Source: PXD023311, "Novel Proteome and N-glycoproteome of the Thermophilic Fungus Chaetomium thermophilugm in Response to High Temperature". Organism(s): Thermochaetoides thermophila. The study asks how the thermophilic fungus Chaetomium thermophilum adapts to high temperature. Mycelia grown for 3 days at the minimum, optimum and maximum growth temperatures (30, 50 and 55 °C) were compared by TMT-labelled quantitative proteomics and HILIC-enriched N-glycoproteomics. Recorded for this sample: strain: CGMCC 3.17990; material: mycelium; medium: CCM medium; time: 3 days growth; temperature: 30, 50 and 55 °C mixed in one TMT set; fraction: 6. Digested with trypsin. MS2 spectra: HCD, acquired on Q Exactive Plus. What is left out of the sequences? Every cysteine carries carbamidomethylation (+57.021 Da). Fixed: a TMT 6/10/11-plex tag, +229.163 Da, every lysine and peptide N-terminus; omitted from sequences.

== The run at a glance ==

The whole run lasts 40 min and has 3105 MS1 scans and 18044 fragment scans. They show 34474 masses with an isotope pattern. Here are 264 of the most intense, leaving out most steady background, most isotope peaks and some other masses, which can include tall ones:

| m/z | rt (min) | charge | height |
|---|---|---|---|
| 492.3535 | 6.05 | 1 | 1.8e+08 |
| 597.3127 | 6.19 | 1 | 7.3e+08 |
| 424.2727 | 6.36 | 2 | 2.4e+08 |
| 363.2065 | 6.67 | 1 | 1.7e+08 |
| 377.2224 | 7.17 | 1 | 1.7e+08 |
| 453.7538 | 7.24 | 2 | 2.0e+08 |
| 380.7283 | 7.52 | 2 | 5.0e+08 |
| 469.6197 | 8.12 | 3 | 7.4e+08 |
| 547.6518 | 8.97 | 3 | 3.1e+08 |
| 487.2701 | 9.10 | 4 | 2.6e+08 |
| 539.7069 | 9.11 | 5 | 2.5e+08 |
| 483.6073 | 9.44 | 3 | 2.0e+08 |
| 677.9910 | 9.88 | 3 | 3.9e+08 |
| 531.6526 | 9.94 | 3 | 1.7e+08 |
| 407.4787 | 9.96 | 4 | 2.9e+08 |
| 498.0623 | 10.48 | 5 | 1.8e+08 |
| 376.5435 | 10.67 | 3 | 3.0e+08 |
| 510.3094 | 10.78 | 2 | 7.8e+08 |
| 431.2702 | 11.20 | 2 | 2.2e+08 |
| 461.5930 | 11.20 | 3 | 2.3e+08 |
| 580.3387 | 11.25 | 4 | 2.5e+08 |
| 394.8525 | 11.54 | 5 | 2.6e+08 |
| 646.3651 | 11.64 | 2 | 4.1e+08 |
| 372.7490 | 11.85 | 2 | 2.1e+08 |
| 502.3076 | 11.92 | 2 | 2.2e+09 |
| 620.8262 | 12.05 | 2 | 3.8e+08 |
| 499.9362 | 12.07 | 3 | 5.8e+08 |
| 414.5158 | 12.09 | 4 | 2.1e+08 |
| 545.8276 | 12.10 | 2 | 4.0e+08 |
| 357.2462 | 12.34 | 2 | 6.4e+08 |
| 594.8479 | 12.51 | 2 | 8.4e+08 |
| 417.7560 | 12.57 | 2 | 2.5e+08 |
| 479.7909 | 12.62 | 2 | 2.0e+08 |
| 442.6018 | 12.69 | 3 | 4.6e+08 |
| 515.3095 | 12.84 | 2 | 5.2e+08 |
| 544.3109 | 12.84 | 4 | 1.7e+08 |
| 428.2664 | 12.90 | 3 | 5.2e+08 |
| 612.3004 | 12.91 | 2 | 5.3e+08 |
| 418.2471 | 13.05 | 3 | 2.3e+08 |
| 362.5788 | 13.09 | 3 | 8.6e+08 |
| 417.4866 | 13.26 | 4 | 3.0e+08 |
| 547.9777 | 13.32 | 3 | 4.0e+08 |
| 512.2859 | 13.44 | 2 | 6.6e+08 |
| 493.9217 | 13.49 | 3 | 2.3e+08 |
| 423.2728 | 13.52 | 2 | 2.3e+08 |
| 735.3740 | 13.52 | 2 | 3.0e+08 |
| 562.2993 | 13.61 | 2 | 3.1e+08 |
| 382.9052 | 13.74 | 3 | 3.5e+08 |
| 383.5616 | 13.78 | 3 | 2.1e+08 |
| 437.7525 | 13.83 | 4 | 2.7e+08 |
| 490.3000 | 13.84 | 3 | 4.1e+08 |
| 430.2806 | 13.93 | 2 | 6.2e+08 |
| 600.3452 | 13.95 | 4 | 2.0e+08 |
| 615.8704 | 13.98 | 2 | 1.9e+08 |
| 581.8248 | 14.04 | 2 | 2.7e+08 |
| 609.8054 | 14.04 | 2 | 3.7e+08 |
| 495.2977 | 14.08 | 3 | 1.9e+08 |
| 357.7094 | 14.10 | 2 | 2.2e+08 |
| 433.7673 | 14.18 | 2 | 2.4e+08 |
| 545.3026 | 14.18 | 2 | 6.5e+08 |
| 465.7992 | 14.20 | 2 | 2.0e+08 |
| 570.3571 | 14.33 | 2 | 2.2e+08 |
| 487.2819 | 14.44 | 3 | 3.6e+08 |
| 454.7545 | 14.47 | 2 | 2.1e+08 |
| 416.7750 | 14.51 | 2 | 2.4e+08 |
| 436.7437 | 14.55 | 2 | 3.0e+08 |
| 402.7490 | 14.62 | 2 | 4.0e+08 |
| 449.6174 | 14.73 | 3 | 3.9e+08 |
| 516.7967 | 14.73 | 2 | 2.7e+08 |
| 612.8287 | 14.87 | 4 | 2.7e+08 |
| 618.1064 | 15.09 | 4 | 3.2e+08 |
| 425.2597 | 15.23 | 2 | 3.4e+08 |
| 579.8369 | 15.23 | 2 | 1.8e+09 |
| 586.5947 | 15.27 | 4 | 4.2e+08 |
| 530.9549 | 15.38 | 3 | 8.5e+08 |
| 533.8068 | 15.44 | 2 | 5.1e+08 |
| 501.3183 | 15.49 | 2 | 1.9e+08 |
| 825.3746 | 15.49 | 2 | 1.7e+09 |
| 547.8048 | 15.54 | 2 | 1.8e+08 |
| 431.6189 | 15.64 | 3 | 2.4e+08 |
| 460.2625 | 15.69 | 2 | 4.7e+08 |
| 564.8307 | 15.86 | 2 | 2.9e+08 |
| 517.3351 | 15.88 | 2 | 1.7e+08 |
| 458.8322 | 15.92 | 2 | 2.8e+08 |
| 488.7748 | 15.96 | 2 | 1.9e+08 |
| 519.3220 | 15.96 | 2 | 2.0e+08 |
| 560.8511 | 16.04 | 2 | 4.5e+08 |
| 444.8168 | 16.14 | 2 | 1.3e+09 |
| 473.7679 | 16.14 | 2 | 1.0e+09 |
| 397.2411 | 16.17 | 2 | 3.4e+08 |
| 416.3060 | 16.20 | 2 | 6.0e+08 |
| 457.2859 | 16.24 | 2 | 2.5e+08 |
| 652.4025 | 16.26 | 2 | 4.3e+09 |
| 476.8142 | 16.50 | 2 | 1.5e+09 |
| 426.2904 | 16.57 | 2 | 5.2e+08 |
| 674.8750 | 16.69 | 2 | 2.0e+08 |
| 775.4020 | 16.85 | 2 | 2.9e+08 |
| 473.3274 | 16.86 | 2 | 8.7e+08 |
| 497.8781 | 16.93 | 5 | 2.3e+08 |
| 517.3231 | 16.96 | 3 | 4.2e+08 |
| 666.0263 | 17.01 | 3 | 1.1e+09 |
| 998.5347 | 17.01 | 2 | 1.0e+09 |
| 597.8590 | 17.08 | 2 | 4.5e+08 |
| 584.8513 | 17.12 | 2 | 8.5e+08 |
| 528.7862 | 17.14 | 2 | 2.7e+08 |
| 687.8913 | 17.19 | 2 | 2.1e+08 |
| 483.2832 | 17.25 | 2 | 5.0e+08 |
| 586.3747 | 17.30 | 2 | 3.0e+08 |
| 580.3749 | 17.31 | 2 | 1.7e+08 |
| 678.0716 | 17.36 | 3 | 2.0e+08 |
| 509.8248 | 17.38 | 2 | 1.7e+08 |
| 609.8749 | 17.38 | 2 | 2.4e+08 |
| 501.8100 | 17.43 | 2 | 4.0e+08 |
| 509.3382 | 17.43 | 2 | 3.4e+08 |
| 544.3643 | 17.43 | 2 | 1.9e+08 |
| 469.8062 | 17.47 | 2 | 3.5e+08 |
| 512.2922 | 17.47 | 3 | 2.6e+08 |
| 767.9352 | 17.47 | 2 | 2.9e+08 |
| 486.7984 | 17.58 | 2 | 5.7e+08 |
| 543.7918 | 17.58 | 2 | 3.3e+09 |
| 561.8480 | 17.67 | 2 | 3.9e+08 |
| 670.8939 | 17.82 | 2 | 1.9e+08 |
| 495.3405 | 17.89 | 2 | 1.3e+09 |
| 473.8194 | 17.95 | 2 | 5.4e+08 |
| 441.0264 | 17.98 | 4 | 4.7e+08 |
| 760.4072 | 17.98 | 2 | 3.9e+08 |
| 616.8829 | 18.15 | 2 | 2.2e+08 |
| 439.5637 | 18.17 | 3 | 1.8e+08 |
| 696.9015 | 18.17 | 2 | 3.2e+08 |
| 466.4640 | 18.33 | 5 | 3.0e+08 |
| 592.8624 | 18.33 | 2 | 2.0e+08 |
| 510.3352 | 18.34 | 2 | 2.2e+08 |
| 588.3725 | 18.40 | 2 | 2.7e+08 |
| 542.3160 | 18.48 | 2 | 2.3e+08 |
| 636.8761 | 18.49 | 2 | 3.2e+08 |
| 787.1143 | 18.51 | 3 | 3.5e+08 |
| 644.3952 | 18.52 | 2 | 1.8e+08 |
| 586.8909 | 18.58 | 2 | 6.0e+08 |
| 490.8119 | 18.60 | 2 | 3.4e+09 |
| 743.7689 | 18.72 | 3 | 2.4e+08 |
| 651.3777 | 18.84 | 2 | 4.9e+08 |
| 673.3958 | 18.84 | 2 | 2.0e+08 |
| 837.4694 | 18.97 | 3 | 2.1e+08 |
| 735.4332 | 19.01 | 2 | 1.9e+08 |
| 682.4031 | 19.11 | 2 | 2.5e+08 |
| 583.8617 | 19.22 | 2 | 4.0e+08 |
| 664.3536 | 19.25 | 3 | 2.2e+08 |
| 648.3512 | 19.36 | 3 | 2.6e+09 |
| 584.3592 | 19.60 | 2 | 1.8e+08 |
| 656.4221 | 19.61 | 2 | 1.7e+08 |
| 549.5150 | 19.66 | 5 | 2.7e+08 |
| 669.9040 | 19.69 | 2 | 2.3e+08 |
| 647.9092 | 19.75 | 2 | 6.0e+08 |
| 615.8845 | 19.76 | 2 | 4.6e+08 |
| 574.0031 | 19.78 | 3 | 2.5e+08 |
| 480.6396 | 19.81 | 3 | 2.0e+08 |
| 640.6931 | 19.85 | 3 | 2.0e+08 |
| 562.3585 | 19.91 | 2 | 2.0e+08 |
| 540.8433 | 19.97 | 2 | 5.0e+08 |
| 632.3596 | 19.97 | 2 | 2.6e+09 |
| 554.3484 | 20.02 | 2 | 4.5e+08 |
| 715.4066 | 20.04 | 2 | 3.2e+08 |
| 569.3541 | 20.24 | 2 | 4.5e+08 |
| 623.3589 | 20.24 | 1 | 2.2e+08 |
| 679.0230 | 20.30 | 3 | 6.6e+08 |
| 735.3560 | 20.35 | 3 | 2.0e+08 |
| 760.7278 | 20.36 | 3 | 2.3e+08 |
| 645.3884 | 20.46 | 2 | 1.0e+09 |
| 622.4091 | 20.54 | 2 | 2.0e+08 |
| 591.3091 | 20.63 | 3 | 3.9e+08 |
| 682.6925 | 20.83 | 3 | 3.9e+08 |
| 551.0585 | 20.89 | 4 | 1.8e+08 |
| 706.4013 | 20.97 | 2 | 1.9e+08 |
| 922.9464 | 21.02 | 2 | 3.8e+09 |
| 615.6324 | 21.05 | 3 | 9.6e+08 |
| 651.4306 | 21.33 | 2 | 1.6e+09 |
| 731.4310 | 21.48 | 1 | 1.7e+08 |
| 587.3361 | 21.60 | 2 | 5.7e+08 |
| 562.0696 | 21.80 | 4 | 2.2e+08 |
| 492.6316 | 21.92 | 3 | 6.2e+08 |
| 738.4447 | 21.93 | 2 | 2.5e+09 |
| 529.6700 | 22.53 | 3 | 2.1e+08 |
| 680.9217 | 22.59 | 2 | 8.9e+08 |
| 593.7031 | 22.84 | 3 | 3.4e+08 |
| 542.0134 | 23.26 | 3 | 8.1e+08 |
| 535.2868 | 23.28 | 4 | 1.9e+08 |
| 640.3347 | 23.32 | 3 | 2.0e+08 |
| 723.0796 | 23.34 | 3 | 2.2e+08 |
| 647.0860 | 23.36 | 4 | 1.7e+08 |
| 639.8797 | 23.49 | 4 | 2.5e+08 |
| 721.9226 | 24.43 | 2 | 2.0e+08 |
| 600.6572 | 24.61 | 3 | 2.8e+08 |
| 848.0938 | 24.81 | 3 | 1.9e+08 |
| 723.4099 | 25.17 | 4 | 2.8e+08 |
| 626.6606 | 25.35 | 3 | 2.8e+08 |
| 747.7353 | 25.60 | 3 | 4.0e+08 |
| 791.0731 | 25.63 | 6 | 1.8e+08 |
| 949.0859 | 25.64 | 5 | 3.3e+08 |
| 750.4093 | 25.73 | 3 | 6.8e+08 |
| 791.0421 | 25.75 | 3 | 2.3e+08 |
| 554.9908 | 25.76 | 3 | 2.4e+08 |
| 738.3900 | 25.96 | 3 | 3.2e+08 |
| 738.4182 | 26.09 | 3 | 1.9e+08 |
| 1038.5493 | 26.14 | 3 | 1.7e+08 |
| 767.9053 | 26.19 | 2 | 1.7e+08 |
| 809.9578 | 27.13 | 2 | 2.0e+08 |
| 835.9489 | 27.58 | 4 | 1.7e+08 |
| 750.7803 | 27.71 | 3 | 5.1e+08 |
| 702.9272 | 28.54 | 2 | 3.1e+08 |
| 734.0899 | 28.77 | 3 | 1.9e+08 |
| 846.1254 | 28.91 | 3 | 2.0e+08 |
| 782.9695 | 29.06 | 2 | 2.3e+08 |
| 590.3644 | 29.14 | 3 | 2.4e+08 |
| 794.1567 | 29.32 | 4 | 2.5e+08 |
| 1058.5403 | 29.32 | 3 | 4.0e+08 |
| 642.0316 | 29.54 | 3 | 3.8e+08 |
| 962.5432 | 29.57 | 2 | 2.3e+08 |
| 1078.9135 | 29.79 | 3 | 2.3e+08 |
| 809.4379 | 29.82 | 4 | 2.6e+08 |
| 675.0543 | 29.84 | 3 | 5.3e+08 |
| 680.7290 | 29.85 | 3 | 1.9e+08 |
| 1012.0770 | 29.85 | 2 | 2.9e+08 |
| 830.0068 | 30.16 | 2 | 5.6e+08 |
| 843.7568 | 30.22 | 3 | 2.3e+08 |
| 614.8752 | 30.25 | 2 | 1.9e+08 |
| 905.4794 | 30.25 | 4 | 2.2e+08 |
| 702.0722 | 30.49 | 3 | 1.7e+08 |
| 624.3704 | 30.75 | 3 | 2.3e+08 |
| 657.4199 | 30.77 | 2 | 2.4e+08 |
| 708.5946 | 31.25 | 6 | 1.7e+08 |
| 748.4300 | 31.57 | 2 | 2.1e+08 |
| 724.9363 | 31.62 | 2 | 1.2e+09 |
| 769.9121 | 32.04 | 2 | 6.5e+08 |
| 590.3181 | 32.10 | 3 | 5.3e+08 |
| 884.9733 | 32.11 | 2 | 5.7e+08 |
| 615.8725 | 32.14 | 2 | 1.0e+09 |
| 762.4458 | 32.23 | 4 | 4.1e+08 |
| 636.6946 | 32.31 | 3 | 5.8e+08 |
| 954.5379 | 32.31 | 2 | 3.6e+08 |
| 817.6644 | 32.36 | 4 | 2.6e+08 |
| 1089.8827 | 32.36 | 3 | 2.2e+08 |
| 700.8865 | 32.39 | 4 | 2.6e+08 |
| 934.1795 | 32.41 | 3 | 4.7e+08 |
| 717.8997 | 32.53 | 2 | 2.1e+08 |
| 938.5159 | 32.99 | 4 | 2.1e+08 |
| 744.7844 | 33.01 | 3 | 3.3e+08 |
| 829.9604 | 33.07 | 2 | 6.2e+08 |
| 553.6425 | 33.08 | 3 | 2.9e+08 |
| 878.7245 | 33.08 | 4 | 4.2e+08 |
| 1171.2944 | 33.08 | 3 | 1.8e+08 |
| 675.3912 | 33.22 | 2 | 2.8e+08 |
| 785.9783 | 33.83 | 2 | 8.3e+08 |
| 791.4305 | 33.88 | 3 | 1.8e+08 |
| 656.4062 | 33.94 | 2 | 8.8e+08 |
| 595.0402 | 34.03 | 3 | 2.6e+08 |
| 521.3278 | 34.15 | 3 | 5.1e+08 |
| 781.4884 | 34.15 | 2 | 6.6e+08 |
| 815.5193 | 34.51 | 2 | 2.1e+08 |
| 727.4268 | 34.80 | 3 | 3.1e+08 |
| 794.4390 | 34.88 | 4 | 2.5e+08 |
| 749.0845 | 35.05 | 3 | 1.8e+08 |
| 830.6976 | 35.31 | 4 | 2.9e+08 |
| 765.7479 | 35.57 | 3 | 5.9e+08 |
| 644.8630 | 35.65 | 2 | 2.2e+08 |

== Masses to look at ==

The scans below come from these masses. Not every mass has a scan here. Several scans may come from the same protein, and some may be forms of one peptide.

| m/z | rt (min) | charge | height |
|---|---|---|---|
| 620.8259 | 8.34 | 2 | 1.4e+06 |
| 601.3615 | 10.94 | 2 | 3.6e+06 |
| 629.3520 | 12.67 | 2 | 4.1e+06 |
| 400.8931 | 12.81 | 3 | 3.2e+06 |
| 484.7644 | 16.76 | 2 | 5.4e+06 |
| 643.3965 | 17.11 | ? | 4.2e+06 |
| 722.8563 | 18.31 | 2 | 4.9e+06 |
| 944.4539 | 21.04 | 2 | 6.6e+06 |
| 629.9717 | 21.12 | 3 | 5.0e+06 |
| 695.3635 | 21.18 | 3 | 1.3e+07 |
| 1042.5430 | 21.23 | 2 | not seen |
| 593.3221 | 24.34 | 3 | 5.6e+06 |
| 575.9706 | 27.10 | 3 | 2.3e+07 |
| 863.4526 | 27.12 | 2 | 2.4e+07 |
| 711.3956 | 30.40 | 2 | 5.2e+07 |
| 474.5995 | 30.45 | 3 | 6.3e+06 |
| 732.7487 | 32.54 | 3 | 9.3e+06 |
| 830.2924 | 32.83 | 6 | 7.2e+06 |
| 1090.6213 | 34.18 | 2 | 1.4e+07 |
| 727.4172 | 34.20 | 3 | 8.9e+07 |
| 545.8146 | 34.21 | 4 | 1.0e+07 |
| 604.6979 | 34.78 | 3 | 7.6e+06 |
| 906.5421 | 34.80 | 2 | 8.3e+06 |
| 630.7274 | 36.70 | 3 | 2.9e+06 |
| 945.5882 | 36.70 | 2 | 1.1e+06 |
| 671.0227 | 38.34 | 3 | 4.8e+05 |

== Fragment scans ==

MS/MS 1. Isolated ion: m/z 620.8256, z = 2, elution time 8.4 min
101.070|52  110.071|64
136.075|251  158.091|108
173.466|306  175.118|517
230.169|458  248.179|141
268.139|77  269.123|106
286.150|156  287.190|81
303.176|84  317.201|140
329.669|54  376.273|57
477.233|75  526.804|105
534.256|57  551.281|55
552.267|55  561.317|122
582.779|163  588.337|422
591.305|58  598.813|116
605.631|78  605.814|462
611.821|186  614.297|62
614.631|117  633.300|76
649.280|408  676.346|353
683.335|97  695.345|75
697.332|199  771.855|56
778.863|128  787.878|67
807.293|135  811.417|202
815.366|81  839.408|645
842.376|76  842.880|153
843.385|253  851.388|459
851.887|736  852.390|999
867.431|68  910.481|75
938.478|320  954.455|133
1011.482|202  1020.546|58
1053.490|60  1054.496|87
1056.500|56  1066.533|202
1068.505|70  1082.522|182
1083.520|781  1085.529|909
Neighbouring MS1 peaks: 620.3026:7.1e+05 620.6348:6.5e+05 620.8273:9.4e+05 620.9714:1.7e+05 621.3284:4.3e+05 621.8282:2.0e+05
Identified fragments:
175.118	y1
303.176	y2
867.431	y8
954.455	y9
287.190	b1
676.346	b6
839.408	b7
938.478	b8
1066.533	b9
158.091	y1-NH3
286.150	y2-NH3
811.417	a7
910.481	a8
611.821	p-H2O++
101.070	imm. Q
136.075	imm. Y
230.169	intact tag
Ranking: {"GSGTSGYVQR": "99%"}

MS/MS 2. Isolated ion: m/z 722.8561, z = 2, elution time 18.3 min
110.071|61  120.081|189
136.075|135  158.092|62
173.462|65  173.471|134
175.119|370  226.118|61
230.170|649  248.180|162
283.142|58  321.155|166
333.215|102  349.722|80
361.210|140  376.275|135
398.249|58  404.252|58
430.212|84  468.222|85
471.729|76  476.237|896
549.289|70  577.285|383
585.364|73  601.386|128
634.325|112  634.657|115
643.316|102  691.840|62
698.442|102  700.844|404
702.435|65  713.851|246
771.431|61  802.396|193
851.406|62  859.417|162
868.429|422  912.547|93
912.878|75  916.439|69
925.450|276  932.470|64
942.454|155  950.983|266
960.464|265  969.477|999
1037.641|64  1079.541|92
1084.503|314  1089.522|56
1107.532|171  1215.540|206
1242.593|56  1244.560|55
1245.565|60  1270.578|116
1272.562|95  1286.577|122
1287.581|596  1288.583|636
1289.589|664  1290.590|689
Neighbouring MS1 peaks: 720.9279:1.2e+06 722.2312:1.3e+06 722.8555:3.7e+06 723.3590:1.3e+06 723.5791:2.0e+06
Identified fragments:
175.119	y1
643.316	y5
868.429	y7
969.477	y8
1084.503	y9
361.210	b1
476.237	b2
577.285	b3
802.396	b5
859.417	b6
960.464	b7
1107.532	b8
158.092	y1-NH3
321.155	y2-NH3
468.222	y3-NH3
851.406	y7-NH3
942.454	b7-H2O
1089.522	b8-H2O
333.215	a1
549.289	a3
932.470	a7
1079.541	a8
713.851	p-H2O++
226.118	int. PQ
283.142	int. PQG
120.081	imm. F
136.075	imm. Y
230.170	intact tag
Ranking: {"MDTPQGTFYR": "99%"}

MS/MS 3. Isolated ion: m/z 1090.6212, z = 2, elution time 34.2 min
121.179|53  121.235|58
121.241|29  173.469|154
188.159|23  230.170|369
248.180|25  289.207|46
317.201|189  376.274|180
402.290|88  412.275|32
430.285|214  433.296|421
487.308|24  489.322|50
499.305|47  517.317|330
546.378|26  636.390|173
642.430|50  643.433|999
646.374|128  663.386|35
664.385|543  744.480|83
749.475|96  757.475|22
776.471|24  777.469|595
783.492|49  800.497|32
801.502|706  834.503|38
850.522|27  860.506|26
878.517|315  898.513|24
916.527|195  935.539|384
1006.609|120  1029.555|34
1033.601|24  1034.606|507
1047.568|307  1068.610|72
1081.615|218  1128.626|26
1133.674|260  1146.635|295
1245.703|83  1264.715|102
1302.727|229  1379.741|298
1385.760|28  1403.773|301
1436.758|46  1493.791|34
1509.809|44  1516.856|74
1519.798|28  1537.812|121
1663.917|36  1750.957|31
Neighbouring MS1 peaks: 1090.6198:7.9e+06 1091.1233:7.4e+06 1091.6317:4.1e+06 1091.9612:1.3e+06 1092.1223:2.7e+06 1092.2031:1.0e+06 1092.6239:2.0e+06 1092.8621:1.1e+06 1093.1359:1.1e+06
Identified fragments:
376.274	y1
433.296	y2
546.378	y3
643.433	y4
744.480	y5
801.502	y6
916.527	y7
1047.568	y8
1146.635	y9
1245.703	y10
1302.727	y11
1403.773	y12
1516.856	y13
1663.917	y14
1750.957	y15
317.201	b1
430.285	b2
517.317	b3
664.385	b4
777.469	b5
878.517	b6
935.539	b7
1034.606	b8
1133.674	b9
1264.715	b10
1379.741	b11
1436.758	b12
1537.812	b13
783.492	y6-H2O
898.513	y7-H2O
1029.555	y8-H2O
1128.626	y9-H2O
1385.760	y12-H2O
412.275	b2-H2O
499.305	b3-H2O
646.374	b4-H2O
860.506	b6-H2O
1519.798	b13-H2O
289.207	a1
402.290	a2
489.322	a3
636.390	a4
749.475	a5
850.522	a6
1006.609	a8
1509.809	a13
1081.615	p-H2O++
230.170	intact tag
Ranking: {"SLSFITGVVMDGTPIGK": "99%"}

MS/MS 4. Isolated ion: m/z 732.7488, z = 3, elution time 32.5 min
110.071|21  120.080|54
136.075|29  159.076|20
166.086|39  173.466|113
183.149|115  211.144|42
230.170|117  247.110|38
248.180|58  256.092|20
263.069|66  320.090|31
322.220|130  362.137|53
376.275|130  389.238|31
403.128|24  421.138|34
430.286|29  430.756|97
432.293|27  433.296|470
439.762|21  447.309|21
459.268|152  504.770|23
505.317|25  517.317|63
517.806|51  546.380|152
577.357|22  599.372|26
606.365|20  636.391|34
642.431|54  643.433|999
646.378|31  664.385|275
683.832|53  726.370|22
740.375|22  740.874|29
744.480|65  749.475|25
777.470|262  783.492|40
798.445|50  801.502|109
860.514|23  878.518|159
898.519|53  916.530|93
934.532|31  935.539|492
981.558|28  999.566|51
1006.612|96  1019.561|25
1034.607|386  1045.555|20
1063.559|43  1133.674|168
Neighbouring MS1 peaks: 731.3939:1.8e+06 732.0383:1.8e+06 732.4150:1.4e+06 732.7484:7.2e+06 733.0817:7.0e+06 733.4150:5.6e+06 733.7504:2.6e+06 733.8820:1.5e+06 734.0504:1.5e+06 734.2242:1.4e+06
Relative to scan 3, the neutral mass is about 16.00 Da heavier. The peaks in common include scan 3's b9, y1, y2, y3, y4, y5, y6 and y7. Moved by the same mass: scan 3's y8 to 1063.559.
Identified fragments:
376.275	y1
433.296	y2
546.380	y3
643.433	y4
322.220	y4++
744.480	y5
801.502	y6
916.530	y7
1063.559	y8
430.286	b2
517.317	b3
664.385	b4
777.470	b5
878.518	b6
935.539	b7
1034.607	b8
1133.674	b9
783.492	y6-H2O
898.519	y7-H2O
999.566	y8-CH4SO
1045.555	y8-H2O
646.378	b4-H2O
860.514	b6-H2O
636.391	a4
749.475	a5
1006.612	a8
159.076	int. TG
183.149	int. PI-CO
211.144	int. PI
247.110	int. VM(+15.99)
263.069	int. M(+15.99)D
320.090	int. M(+15.99)DG
362.137	int. VM(+15.99)D
421.138	int. M(+15.99)DGT
120.080	imm. F
230.170	intact tag
Ranking: {"SLSFITGVVM(+15.99)DGTPIGK": "99%"}

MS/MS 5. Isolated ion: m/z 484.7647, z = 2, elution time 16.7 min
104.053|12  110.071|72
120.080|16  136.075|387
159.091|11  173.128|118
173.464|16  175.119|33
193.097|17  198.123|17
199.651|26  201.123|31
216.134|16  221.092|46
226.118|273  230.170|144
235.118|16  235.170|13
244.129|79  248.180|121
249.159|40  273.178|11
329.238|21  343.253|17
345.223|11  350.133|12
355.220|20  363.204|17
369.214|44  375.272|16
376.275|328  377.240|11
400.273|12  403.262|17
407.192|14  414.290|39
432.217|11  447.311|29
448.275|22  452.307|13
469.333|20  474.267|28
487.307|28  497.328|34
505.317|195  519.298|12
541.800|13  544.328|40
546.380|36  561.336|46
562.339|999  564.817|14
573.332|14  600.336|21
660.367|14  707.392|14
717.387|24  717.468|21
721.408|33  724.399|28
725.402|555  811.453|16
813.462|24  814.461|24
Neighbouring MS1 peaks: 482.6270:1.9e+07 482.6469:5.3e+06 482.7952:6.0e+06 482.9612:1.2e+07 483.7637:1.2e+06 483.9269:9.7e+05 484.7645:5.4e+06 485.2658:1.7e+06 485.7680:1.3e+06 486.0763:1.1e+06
Identified fragments: none made
Ranking: unknown

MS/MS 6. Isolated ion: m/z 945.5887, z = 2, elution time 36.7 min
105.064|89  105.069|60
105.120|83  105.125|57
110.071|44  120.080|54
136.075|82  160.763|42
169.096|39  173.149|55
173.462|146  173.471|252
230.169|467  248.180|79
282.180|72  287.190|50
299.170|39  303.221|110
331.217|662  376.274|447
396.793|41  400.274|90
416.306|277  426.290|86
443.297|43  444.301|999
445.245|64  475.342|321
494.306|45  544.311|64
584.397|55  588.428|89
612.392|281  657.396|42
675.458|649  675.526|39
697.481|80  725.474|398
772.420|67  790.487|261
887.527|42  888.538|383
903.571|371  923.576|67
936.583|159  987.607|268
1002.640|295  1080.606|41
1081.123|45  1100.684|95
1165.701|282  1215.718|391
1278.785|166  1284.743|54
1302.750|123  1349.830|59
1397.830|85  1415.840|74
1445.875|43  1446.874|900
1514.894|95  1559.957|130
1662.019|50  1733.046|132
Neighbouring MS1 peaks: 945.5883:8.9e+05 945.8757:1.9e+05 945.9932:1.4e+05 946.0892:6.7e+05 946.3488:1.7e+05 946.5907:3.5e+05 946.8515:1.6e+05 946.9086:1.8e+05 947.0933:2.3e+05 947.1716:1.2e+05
Identified fragments:
376.274	y1
475.342	y2
588.428	y3
675.458	y4
790.487	y5
903.571	y6
1002.640	y7
1165.701	y8
1278.785	y9
1349.830	y10
1446.874	y11
1559.957	y12
331.217	b1
444.301	b2
612.392	b4
725.474	b5
888.538	b6
987.607	b7
1100.684	b8
1215.718	b9
1302.750	b10
1415.840	b11
1514.894	b12
426.290	b2-H2O
1284.743	b10-H2O
1397.830	b11-H2O
303.221	a1
416.306	a2
584.397	a4
697.481	a5
936.583	p-H2O++
169.096	int. PA
282.180	int. LPA
445.245	int. PALY
544.311	int. PALYV
657.396	int. PALYVL
136.075	imm. Y
230.169	intact tag
Ranking: {"TLPALYVLDSIVK": "99%"}

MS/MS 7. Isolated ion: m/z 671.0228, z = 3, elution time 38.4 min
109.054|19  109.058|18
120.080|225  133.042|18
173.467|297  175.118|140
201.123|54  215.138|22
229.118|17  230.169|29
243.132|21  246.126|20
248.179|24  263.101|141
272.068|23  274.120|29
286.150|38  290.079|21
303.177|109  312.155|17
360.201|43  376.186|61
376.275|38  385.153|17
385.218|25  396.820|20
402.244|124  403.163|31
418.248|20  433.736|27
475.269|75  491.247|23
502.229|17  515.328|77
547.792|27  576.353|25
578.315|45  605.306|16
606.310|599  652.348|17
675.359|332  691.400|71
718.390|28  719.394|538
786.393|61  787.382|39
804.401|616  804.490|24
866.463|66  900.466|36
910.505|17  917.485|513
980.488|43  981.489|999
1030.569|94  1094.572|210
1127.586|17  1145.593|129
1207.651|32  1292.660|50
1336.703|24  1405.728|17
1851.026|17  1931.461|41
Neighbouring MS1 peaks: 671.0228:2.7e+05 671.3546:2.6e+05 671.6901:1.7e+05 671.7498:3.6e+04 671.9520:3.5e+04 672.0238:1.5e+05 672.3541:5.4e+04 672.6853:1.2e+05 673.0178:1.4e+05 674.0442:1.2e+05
Identified fragments:
175.118	y1
303.177	y2
402.244	y3
515.328	y4
675.359	y5
804.401	y6
917.485	y7
1030.569	y8
1145.593	y9
1292.660	y10
418.248	b2
475.269	b3
606.310	b4
719.394	b5
866.463	b6
981.489	b7
1094.572	b8
1207.651	b9
1336.703	b10
286.150	y2-NH3
385.218	y3-NH3
786.393	y6-H2O
787.382	y6-NH3
900.466	y7-NH3
1127.586	y9-H2O
578.315	a4
691.400	a5
201.123	int. DI-CO
215.138	int. LE-CO
229.118	int. DI
243.132	int. LE
246.126	int. CL-CO
263.101	int. FD
272.068	int. EC-H2O
274.120	int. CL
290.079	int. EC
376.186	int. IFD
385.153	int. LEC-H2O
403.163	int. LEC
502.229	int. ECLV
120.080	imm. F
133.042	imm. C(cam)
230.169	intact tag
Ranking: {"TSGMIFDILECLVQR": "99%"}

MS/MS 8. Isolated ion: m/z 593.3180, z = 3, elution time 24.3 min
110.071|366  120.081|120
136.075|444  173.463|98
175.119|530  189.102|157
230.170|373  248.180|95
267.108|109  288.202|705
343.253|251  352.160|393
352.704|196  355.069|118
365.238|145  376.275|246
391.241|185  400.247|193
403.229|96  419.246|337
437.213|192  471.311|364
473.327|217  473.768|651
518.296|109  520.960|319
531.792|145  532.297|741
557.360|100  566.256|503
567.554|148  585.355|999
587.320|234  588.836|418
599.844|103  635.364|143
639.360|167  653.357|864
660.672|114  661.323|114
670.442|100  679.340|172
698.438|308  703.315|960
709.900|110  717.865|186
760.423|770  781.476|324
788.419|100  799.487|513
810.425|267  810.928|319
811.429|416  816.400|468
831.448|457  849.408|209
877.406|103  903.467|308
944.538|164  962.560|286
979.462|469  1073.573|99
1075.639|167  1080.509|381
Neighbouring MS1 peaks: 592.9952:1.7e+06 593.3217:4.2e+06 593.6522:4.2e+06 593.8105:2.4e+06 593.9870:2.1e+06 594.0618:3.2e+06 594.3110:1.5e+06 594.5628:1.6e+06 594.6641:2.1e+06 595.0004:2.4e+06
Identified fragments:
175.119	y1
437.213	y3
566.256	y4
703.315	y5
352.160	y5++
816.400	y6
979.462	y7
1080.509	y8
343.253	b1
471.311	b2
585.355	b3
698.438	b4
799.487	b5
1075.639	b7
781.476	b5-H2O
944.538	b6-H2O
557.360	a3
670.442	a4
587.320	p-H2O+++
267.108	int. HE
110.071	imm. H
120.081	imm. F
136.075	imm. Y
230.170	intact tag
Ranking: {"IQNITYLHEFDR": "99%"}

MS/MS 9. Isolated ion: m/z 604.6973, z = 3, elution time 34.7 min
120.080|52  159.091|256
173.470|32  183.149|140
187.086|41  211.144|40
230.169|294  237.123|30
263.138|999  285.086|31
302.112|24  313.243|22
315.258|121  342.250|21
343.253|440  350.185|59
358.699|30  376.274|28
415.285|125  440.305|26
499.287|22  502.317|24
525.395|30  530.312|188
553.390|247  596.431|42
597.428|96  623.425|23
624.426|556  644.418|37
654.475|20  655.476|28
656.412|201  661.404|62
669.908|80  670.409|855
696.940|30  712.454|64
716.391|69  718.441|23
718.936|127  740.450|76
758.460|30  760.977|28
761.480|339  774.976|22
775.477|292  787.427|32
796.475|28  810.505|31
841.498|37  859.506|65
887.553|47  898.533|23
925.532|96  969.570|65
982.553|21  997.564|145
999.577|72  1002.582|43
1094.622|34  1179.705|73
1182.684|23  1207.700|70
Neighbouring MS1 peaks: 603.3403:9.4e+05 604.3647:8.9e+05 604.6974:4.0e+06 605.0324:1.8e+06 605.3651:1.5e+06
Identified fragments:
263.138	y2
887.553	y6
1002.582	y7
343.253	b1
440.305	b2
553.390	b3
624.426	b4
810.505	b5
925.532	b6
982.553	b7
670.409	b8++
718.936	b9++
775.477	b10++
661.404	b8-H2O++
315.258	a1
525.395	a3
596.431	a4
183.149	int. PL-CO
211.144	int. PL
302.112	int. WD
415.285	int. GK
530.312	int. DGK
716.391	int. WDGK
120.080	imm. F
159.091	imm. W
230.169	intact tag
Ranking: {"LPLAWDGKPIPF": "99%"}

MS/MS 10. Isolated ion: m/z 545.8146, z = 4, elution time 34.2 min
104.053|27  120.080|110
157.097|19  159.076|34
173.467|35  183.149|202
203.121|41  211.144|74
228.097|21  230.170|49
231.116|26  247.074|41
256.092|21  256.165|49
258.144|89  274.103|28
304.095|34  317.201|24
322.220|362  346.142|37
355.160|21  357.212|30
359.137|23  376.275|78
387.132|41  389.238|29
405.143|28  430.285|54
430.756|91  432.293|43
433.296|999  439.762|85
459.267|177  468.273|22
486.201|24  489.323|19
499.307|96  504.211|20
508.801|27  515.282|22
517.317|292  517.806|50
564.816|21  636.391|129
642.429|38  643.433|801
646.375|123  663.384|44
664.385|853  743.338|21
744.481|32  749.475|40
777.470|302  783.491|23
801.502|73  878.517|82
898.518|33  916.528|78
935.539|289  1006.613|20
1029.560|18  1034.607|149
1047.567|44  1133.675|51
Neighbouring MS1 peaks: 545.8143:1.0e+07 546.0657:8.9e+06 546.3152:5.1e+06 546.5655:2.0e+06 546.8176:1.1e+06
Same neutral mass as scan 3, in a different charge state and at about the same time. Recurring here: scan 3's b9, y1, y2, y4, y5, y6, y7 and y8.
Identified fragments:
376.275	y1
433.296	y2
643.433	y4
322.220	y4++
744.481	y5
801.502	y6
916.528	y7
1047.567	y8
317.201	b1
430.285	b2
517.317	b3
664.385	b4
777.470	b5
878.517	b6
935.539	b7
1034.607	b8
1133.675	b9
783.491	y6-H2O
898.518	y7-H2O
1029.560	y8-H2O
515.282	y8-H2O++
564.816	y9-H2O++
499.307	b3-H2O
646.375	b4-H2O
489.323	a3
636.391	a4
749.475	a5
1006.613	a8
157.097	int. GV
159.076	int. TG
183.149	int. PI-CO
203.121	int. VM-CO
211.144	int. PI
231.116	int. VM
247.074	int. MD
256.092	int. DGT-H2O
256.165	int. GVV
258.144	int. TGV
274.103	int. DGT
304.095	int. MDG
346.142	int. VMD
357.212	int. TGVV
405.143	int. MDGT
104.053	imm. M
120.080	imm. F
230.170	intact tag
Ranking: {"SLSFITGVVMDGTPIGK": "99%"}

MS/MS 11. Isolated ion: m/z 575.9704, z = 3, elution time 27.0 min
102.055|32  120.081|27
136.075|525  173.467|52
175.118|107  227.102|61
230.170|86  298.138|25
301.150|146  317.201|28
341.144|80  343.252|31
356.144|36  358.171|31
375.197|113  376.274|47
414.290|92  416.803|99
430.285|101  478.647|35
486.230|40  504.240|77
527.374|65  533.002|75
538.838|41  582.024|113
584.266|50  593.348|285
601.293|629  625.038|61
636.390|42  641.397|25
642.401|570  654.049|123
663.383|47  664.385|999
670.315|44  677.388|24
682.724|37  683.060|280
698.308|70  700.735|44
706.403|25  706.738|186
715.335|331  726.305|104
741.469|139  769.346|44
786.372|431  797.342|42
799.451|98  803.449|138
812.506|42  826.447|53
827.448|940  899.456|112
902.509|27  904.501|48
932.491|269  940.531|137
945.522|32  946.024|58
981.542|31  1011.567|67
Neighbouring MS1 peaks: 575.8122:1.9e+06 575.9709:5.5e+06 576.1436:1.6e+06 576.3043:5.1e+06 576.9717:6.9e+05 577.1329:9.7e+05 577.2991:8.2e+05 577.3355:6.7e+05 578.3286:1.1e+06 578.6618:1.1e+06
Identified fragments:
175.118	y1
375.197	y3
504.240	y4
601.293	y5
301.150	y5++
715.335	y6
358.171	y6++
786.372	y7
899.456	y8
317.201	b1
430.285	b2
593.348	b3
664.385	b4
827.448	b5
940.531	b6
1011.567	b7
486.230	y4-H2O
584.266	y5-NH3
698.308	y6-NH3
769.346	y7-NH3
636.390	a4
799.451	a5
227.102	int. PE
298.138	int. PEA
341.144	int. NPE
102.055	imm. E
136.075	imm. Y
230.170	intact tag
Ranking: {"SLYAYLANPEAER": "99%"}

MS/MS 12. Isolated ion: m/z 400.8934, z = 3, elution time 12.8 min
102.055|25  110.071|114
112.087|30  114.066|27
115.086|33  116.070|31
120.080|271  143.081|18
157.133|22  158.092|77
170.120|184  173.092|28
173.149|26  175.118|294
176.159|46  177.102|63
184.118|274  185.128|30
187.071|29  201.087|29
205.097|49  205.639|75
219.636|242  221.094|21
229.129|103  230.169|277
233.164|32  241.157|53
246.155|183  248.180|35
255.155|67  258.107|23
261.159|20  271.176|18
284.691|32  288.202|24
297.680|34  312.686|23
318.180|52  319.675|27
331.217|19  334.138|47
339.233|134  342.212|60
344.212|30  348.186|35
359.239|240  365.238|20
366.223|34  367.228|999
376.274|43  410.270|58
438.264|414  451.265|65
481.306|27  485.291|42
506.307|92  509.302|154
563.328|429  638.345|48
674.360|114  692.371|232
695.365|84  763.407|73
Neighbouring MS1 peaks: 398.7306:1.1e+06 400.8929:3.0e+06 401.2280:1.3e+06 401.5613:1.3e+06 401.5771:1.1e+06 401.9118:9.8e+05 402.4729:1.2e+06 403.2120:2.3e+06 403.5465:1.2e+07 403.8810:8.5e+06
Identified fragments:
175.118	y1
246.155	y2
359.239	y3
506.307	y4
563.328	y5
692.371	y6
763.407	y7
367.228	b1
184.118	b1++
438.264	b2
219.636	b2++
509.302	b3
255.155	b3++
638.345	b4
319.675	b4++
695.365	b5
348.186	b5++
158.092	y1-NH3
229.129	y2-NH3
342.212	y3-NH3
674.360	y6-H2O
339.233	a1
410.270	a2
481.306	a3
115.086	int. AA-CO
143.081	int. AA
157.133	int. LA-CO
173.092	int. AE-CO
177.102	int. GF-CO
185.128	int. LA
187.071	int. EG
201.087	int. AE
205.097	int. GF
233.164	int. FL-CO
258.107	int. AEG
261.159	int. FL
318.180	int. GFL
334.138	int. EGF
102.055	imm. E
110.071	imm. H
112.087	imm. R-NH3
120.080	imm. F
230.169	intact tag
Ranking: {"HAAEGFLAR": "99%"}

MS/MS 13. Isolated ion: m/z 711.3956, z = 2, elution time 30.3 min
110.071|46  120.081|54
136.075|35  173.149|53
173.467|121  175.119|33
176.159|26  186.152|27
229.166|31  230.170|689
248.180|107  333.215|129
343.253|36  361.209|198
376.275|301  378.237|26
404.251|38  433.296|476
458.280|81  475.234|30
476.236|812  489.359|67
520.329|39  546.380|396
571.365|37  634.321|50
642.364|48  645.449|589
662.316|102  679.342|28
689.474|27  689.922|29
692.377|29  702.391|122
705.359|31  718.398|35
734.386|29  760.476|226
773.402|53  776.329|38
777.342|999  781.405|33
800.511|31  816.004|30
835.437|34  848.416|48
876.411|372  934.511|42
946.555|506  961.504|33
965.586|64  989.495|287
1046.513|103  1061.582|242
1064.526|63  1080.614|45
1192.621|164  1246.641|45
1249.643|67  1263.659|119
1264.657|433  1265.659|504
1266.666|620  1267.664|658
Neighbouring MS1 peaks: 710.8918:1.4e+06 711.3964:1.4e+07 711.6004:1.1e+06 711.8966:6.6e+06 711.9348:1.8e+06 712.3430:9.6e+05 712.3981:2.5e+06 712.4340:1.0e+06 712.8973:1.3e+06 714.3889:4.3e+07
Identified fragments:
376.275	y1
433.296	y2
546.380	y3
645.449	y4
760.476	y5
946.555	y6
1061.582	y7
361.209	b1
476.236	b2
662.316	b3
777.342	b4
876.411	b5
989.495	b6
1046.513	b7
333.215	a1
634.321	a3
848.416	a5
961.504	a6
702.391	p-H2O++
230.170	intact tag
Ranking: {"MDWDVLGK": "99%"}
Probable co-eluting peptide: IDFETVLK, 2+, precursor 711.93. Ions: b2 458.280, y2 489.359, y4 689.474, b4 734.386, b5 835.437, b6 934.511, y6 965.586, y7 1080.614

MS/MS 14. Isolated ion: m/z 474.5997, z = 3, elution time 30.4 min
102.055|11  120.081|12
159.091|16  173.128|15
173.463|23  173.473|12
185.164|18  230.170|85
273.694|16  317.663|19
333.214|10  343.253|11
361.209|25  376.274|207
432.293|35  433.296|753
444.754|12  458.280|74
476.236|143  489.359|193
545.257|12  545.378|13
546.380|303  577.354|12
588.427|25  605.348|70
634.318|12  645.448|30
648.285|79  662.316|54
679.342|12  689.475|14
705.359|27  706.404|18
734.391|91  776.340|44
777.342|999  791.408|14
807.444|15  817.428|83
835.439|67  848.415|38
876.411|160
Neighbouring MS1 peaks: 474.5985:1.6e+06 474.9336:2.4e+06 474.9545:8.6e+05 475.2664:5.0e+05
The same neutral mass as scan 13, at another charge and at about the same time. Recurring here: scan 13's b2, b3, b4, b5, y1, y2, y3 and y4.
Identified fragments:
376.274	y1
433.296	y2
546.380	y3
273.694	y3++
645.448	y4
361.209	b1
476.236	b2
662.316	b3
777.342	b4
876.411	b5
333.214	a1
634.318	a3
848.415	a5
159.091	imm. W
230.170	intact tag
Ranking: {"MDWDVLGK": "99%"}

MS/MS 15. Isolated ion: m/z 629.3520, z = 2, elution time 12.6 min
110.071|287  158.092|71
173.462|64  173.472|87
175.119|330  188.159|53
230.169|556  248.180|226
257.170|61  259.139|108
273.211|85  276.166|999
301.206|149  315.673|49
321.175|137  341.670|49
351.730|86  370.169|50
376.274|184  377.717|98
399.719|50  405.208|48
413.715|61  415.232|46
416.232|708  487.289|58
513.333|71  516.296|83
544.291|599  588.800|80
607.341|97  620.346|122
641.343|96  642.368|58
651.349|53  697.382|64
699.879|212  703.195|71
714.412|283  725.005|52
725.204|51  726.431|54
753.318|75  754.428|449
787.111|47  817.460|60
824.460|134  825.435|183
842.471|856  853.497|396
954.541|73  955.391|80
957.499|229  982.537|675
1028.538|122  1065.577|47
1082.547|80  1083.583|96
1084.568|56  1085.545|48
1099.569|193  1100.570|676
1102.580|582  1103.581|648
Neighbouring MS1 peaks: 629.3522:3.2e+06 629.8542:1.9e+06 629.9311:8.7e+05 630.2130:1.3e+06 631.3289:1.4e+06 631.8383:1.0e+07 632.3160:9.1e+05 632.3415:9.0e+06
Identified fragments:
175.119	y1
276.166	y2
405.208	y3
714.412	y6
842.471	y7
957.499	y8
301.206	b1
416.232	b2
544.291	b3
641.343	b4
754.428	b5
853.497	b6
982.537	b7
1083.583	b8
158.092	y1-NH3
259.139	y2-NH3
697.382	y6-NH3
824.460	y7-H2O
1065.577	b8-H2O
273.211	a1
516.296	a3
726.431	a5
954.541	a7
620.346	p-H2O++
230.169	intact tag
Ranking: {"ADQPLVETR": "99%"}

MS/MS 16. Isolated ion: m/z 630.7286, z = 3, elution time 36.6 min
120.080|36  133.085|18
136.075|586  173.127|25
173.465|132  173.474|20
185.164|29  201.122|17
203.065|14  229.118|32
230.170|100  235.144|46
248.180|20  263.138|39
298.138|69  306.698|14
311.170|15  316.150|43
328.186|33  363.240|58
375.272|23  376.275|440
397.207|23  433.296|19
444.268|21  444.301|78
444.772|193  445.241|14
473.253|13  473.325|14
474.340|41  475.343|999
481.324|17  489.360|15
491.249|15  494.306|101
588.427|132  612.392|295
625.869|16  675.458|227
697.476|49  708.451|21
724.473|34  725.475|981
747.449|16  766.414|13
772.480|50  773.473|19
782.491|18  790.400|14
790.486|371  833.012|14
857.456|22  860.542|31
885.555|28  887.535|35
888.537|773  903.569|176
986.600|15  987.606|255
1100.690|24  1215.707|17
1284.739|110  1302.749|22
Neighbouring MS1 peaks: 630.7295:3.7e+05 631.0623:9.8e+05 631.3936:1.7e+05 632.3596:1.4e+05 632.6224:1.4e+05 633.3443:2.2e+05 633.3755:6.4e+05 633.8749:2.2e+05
Same neutral mass as scan 6, at another charge and at about the same time. The peaks in common include that scan's b9, b10, y1, y2, y3, y4, y5 and y6.
Identified fragments:
376.275	y1
475.343	y2
588.427	y3
675.458	y4
790.486	y5
903.569	y6
444.301	b2
612.392	b4
725.475	b5
888.537	b6
987.606	b7
1100.690	b8
1215.707	b9
1302.749	b10
772.480	y5-H2O
885.555	y6-H2O
1284.739	b10-H2O
697.476	a5
860.542	a6
173.127	int. SI-CO
201.122	int. SI
203.065	int. DS
229.118	int. LD
235.144	int. YV-CO
263.138	int. YV
298.138	int. LDS-H2O
316.150	int. LDS
328.186	int. VLD
445.241	int. PALY
491.249	int. YVLD
136.075	imm. Y
230.170	intact tag
Ranking: {"TLPALYVLDSIVK": "99%"}

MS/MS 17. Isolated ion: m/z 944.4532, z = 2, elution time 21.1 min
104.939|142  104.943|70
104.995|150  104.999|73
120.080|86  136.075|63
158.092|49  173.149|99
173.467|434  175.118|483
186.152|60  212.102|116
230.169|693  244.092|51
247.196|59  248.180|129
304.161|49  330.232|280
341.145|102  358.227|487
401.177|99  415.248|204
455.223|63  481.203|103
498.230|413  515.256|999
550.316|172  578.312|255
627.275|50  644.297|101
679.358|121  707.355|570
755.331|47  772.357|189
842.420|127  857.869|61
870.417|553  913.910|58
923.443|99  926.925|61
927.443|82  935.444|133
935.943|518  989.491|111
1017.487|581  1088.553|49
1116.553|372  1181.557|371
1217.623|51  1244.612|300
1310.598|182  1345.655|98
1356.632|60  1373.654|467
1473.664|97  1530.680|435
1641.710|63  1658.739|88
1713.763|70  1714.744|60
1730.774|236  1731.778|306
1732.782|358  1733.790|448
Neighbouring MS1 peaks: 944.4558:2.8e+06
Identified fragments:
175.118	y1
304.161	y2
515.256	y4
644.297	y5
772.357	y6
1181.557	y9
1310.598	y10
1473.664	y11
1530.680	y12
358.227	b1
415.248	b2
578.312	b3
707.355	b4
870.417	b5
1017.487	b6
1116.553	b7
1244.612	b8
1373.654	b9
158.092	y1-NH3
401.177	y3-NH3
498.230	y4-NH3
627.275	y5-NH3
755.331	y6-NH3
1356.632	b9-NH3
330.232	a1
550.316	a3
679.358	a4
842.420	a5
989.491	a6
1088.553	a7
1345.655	a9
935.444	p-H2O++
935.943	p-NH3++
212.102	int. PN
244.092	int. NE
341.145	int. EPN
120.080	imm. F
136.075	imm. Y
230.169	intact tag
Ranking: {"QGYEYFVQEPNER": "99%"}

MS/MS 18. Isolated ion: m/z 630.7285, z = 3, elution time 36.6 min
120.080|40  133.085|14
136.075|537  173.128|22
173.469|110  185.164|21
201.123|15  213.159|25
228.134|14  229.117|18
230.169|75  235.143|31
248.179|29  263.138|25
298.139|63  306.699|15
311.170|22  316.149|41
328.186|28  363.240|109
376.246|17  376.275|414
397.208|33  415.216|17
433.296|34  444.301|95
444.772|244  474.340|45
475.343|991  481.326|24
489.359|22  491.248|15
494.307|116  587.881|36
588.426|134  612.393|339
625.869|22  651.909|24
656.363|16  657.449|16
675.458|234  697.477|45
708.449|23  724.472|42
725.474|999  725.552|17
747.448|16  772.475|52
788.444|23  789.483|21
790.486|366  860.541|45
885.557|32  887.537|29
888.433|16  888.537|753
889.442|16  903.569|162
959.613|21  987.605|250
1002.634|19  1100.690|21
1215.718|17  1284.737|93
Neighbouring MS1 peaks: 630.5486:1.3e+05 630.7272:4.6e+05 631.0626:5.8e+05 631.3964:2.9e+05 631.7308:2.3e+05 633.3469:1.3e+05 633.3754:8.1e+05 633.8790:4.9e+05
The same precursor as scan 16 and at about the same time. Shared peaks include scan 16's b8, b9, y1, y2, y3, y4, y5 and y6.
Identified fragments:
376.275	y1
475.343	y2
588.426	y3
675.458	y4
790.486	y5
903.569	y6
1002.634	y7
444.301	b2
612.393	b4
725.474	b5
888.537	b6
987.605	b7
1100.690	b8
1215.718	b9
657.449	y4-H2O
772.475	y5-H2O
885.557	y6-H2O
1284.737	b10-H2O
697.477	a5
860.541	a6
959.613	a7
173.128	int. SI-CO
185.164	int. VL-CO
201.123	int. SI
213.159	int. VL
229.117	int. LD
235.143	int. YV-CO
263.138	int. YV
298.139	int. LDS-H2O
316.149	int. LDS
328.186	int. VLD
415.216	int. VLDS
491.248	int. YVLD
136.075	imm. Y
230.169	intact tag
Ranking: {"TLPALYVLDSIVK": "99%"}

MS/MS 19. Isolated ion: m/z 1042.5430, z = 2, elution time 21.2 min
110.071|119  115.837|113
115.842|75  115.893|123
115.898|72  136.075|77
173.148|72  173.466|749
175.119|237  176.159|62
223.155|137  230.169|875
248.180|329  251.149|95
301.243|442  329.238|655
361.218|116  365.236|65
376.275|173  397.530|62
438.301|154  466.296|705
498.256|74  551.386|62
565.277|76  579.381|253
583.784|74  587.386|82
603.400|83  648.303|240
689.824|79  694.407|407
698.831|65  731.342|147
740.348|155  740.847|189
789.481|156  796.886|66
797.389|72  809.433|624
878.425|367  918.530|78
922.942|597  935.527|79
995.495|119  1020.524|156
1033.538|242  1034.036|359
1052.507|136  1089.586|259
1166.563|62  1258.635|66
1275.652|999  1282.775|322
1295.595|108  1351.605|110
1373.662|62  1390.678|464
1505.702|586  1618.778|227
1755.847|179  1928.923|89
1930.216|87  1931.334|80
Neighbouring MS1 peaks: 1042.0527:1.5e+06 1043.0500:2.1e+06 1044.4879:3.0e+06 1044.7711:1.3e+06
Identified fragments:
175.119	y1
361.218	y3
587.386	y5
789.481	y7
918.530	y8
1089.586	y10
1275.652	y12
1390.678	y13
1505.702	y14
1618.778	y15
1755.847	y16
878.425	y16++
329.238	b1
466.296	b2
579.381	b3
694.407	b4
809.433	b5
995.495	b7
1166.563	b9
583.784	b9++
1295.595	b10
648.303	b10++
698.831	b11++
1373.662	y13-NH3
689.824	b11-H2O++
740.348	b12-H2O++
796.886	b13-H2O++
301.243	a1
438.301	a2
551.386	a3
1033.538	p-H2O++
1034.036	p-NH3++
223.155	int. HI-CO
251.149	int. HI
110.071	imm. H
230.169	intact tag
740.847	b12-H2O++ iso1
797.389	b13-H2O++ iso1
Ranking: {"VHIDDGEGNETTLLSVR": "99%"}

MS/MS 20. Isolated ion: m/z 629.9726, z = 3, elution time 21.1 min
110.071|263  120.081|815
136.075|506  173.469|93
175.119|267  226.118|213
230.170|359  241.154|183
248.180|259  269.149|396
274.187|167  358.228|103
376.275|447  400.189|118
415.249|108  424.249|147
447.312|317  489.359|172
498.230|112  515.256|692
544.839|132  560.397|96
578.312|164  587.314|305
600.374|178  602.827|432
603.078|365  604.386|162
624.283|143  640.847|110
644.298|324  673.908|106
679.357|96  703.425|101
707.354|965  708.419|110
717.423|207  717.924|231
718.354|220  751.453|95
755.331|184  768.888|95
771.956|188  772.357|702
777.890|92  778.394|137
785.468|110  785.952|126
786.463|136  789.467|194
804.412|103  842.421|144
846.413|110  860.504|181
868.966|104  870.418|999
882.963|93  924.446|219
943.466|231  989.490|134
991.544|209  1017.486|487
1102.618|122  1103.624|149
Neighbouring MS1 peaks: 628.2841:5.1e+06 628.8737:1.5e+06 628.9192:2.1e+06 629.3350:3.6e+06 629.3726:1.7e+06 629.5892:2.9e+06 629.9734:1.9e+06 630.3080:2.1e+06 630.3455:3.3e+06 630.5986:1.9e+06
Same neutral mass as scan 17, at another charge and at about the same time. Shared peaks include that scan's b3, b4, b5, b6, y1, y4, y5 and y6.
Identified fragments:
175.119	y1
515.256	y4
644.298	y5
772.357	y6
358.228	b1
415.249	b2
578.312	b3
707.354	b4
870.418	b5
1017.486	b6
400.189	y3-H2O
498.230	y4-NH3
755.331	y6-NH3
679.357	a4
842.421	a5
989.490	a6
120.081	imm. F
136.075	imm. Y
230.170	intact tag
Ranking: {"QGYEYFVQEPNER": "99%"}
Probable co-eluting peptide: GVIIDKDFSHPQMPSEVR, 4+, precursor 629.09. Ions: y2 274.187, y5 587.314, y6 718.354, y7 846.413, y8 943.466

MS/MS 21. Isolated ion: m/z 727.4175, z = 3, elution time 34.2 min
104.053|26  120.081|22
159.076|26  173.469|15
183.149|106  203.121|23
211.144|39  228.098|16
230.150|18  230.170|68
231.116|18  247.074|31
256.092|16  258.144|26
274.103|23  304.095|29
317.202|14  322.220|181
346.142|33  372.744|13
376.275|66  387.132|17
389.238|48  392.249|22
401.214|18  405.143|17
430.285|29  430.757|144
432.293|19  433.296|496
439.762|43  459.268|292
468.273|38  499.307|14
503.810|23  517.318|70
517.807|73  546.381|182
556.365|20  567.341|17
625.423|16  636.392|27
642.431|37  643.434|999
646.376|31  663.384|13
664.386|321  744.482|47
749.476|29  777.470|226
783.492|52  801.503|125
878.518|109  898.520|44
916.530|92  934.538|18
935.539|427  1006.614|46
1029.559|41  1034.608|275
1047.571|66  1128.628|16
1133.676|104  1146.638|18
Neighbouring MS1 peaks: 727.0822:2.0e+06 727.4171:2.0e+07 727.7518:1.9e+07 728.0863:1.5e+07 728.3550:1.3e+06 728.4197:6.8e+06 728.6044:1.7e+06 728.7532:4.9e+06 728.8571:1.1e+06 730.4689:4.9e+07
Same neutral mass as scan 10, at another charge and at about the same time. Recurring here: scan 10's y1, y2, y4, y4++, y5, y6, y7 and y8.
Identified fragments:
376.275	y1
433.296	y2
546.381	y3
643.434	y4
322.220	y4++
744.482	y5
372.744	y5++
801.503	y6
916.530	y7
1047.571	y8
1146.638	y9
317.202	b1
430.285	b2
517.318	b3
664.386	b4
777.470	b5
878.518	b6
935.539	b7
1034.608	b8
1133.676	b9
625.423	y4-H2O
783.492	y6-H2O
392.249	y6-H2O++
898.520	y7-H2O
1029.559	y8-H2O
1128.628	y9-H2O
499.307	b3-H2O
646.376	b4-H2O
636.392	a4
749.476	a5
1006.614	a8
159.076	int. TG
183.149	int. PI-CO
203.121	int. VM-CO
211.144	int. PI
231.116	int. VM
247.074	int. MD
256.092	int. DGT-H2O
258.144	int. TGV
274.103	int. DGT
304.095	int. MDG
346.142	int. VMD
405.143	int. MDGT
104.053	imm. M
120.081	imm. F
230.170	intact tag
Ranking: {"SLSFITGVVMDGTPIGK": "99%"}

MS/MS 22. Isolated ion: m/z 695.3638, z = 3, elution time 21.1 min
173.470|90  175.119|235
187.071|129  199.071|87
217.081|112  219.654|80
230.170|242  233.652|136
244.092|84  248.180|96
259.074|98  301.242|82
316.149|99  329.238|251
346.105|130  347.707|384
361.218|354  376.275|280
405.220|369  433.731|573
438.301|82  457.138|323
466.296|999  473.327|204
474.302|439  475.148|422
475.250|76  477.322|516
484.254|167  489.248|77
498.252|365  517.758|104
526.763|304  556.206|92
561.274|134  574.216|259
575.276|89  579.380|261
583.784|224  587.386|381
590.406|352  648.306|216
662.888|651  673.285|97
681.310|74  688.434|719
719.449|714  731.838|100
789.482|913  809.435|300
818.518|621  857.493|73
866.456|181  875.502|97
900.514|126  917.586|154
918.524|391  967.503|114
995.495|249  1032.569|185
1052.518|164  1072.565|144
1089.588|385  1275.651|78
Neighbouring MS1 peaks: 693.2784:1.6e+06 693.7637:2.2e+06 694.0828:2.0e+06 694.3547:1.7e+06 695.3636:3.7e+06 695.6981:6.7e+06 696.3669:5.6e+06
The same neutral mass as scan 19, in a different charge state and at about the same time. Recurring here: that scan's b10++, y1, y3, y5, y7, y8, y10 and y12.
Identified fragments:
175.119	y1
361.218	y3
474.302	y4
587.386	y5
688.434	y6
789.482	y7
918.524	y8
1032.569	y9
1089.588	y10
1275.651	y12
329.238	b1
466.296	b2
233.652	b2++
579.380	b3
347.707	b4++
809.435	b5
405.220	b5++
866.456	b6
433.731	b6++
995.495	b7
498.252	b7++
1052.518	b8
526.763	b8++
583.784	b9++
648.306	b10++
900.514	y8-H2O
1072.565	y10-NH3
489.248	b7-H2O++
517.758	b8-H2O++
575.276	b9-NH3++
301.242	a1
438.301	a2
967.503	a7
187.071	int. GE
244.092	int. NE
230.170	intact tag
Ranking: {"VHIDDGEGNETTLLSVR": "99%"}

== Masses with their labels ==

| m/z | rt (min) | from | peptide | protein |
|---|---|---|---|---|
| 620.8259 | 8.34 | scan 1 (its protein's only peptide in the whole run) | GSGTSGYVQR | Putative pre-mRNA splicing protein (G0S4I7) (rests on one peptide) |
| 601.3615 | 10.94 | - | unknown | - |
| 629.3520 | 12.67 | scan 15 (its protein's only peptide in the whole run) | ADQPLVETR | non-specific serine/threonine protein kinase (G0RXT3) (rests on one peptide) |
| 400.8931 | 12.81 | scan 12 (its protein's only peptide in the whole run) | HAAEGFLAR | Uncharacterized protein (G0S631) (rests on one peptide) |
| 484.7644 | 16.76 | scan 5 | unknown | - |
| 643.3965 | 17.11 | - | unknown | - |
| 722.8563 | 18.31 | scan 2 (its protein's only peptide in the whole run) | MDTPQGTFYR | Uncharacterized protein (G0S1V7) (rests on one peptide) |
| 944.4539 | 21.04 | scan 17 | QGYEYFVQEPNER | NADH dehydrogenase [ubiquinone] iron-sulfur protein 4, mitochondrial (G0S3Y7) |
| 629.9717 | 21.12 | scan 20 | QGYEYFVQEPNER | NADH dehydrogenase [ubiquinone] iron-sulfur protein 4, mitochondrial (G0S3Y7) |
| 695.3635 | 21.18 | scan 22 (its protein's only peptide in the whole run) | VHIDDGEGNETTLLSVR | NUP56 (rests on one peptide) |
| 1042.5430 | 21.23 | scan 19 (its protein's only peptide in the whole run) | VHIDDGEGNETTLLSVR | NUP56 (rests on one peptide) |
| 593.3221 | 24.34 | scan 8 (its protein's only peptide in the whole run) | IQNITYLHEFDR | alcohol O-acetyltransferase (G0SGI9) (rests on one peptide) |
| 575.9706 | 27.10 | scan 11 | SLYAYLANPEAER | Neutral ceramidase (G0SA72) |
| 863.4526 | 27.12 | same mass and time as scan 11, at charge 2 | SLYAYLANPEAER | Neutral ceramidase (G0SA72) |
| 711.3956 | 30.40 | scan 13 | MDWDVLGK | NADH dehydrogenase [ubiquinone] iron-sulfur protein 4, mitochondrial (G0S3Y7) |
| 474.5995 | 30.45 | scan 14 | MDWDVLGK | NADH dehydrogenase [ubiquinone] iron-sulfur protein 4, mitochondrial (G0S3Y7) |
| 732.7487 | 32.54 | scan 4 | SLSFITGVVM(+15.99)DGTPIGK | Neutral ceramidase (G0SA72) |
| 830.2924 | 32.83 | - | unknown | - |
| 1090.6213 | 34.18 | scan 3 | SLSFITGVVMDGTPIGK | Neutral ceramidase (G0SA72) |
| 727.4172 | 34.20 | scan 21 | SLSFITGVVMDGTPIGK | Neutral ceramidase (G0SA72) |
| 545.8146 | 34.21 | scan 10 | SLSFITGVVMDGTPIGK | Neutral ceramidase (G0SA72) |
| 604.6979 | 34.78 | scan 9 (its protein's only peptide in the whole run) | LPLAWDGKPIPF | RNA splicing factor PRP9-like protein (G0S767) (rests on one peptide) |
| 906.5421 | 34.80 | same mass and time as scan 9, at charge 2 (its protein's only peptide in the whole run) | LPLAWDGKPIPF | RNA splicing factor PRP9-like protein (G0S767) (rests on one peptide) |
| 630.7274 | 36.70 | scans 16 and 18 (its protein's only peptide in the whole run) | TLPALYVLDSIVK | CID domain-containing protein (G0S018) (rests on one peptide) |
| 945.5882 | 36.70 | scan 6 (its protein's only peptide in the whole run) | TLPALYVLDSIVK | CID domain-containing protein (G0S018) (rests on one peptide) |
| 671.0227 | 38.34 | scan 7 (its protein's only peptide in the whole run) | TSGMIFDILECLVQR | Uncharacterized protein (G0S2H2) (rests on one peptide) |

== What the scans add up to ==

- Scans 3, 4, 10, 11 and 21: 2 peptides of Neutral ceramidase (CTHT_0041230, G0SA72, Chaetomium thermophilum). These scans cover residues 220-232 and 613-629 of its 751 residues.
- Scans 13, 14, 17 and 20: 2 peptides of NADH dehydrogenase [ubiquinone] iron-sulfur protein 4, mitochondrial (CTHT_0039340, G0S3Y7, Chaetomium thermophilum). These scans cover residues 129-136 and 174-186 of its 210 residues.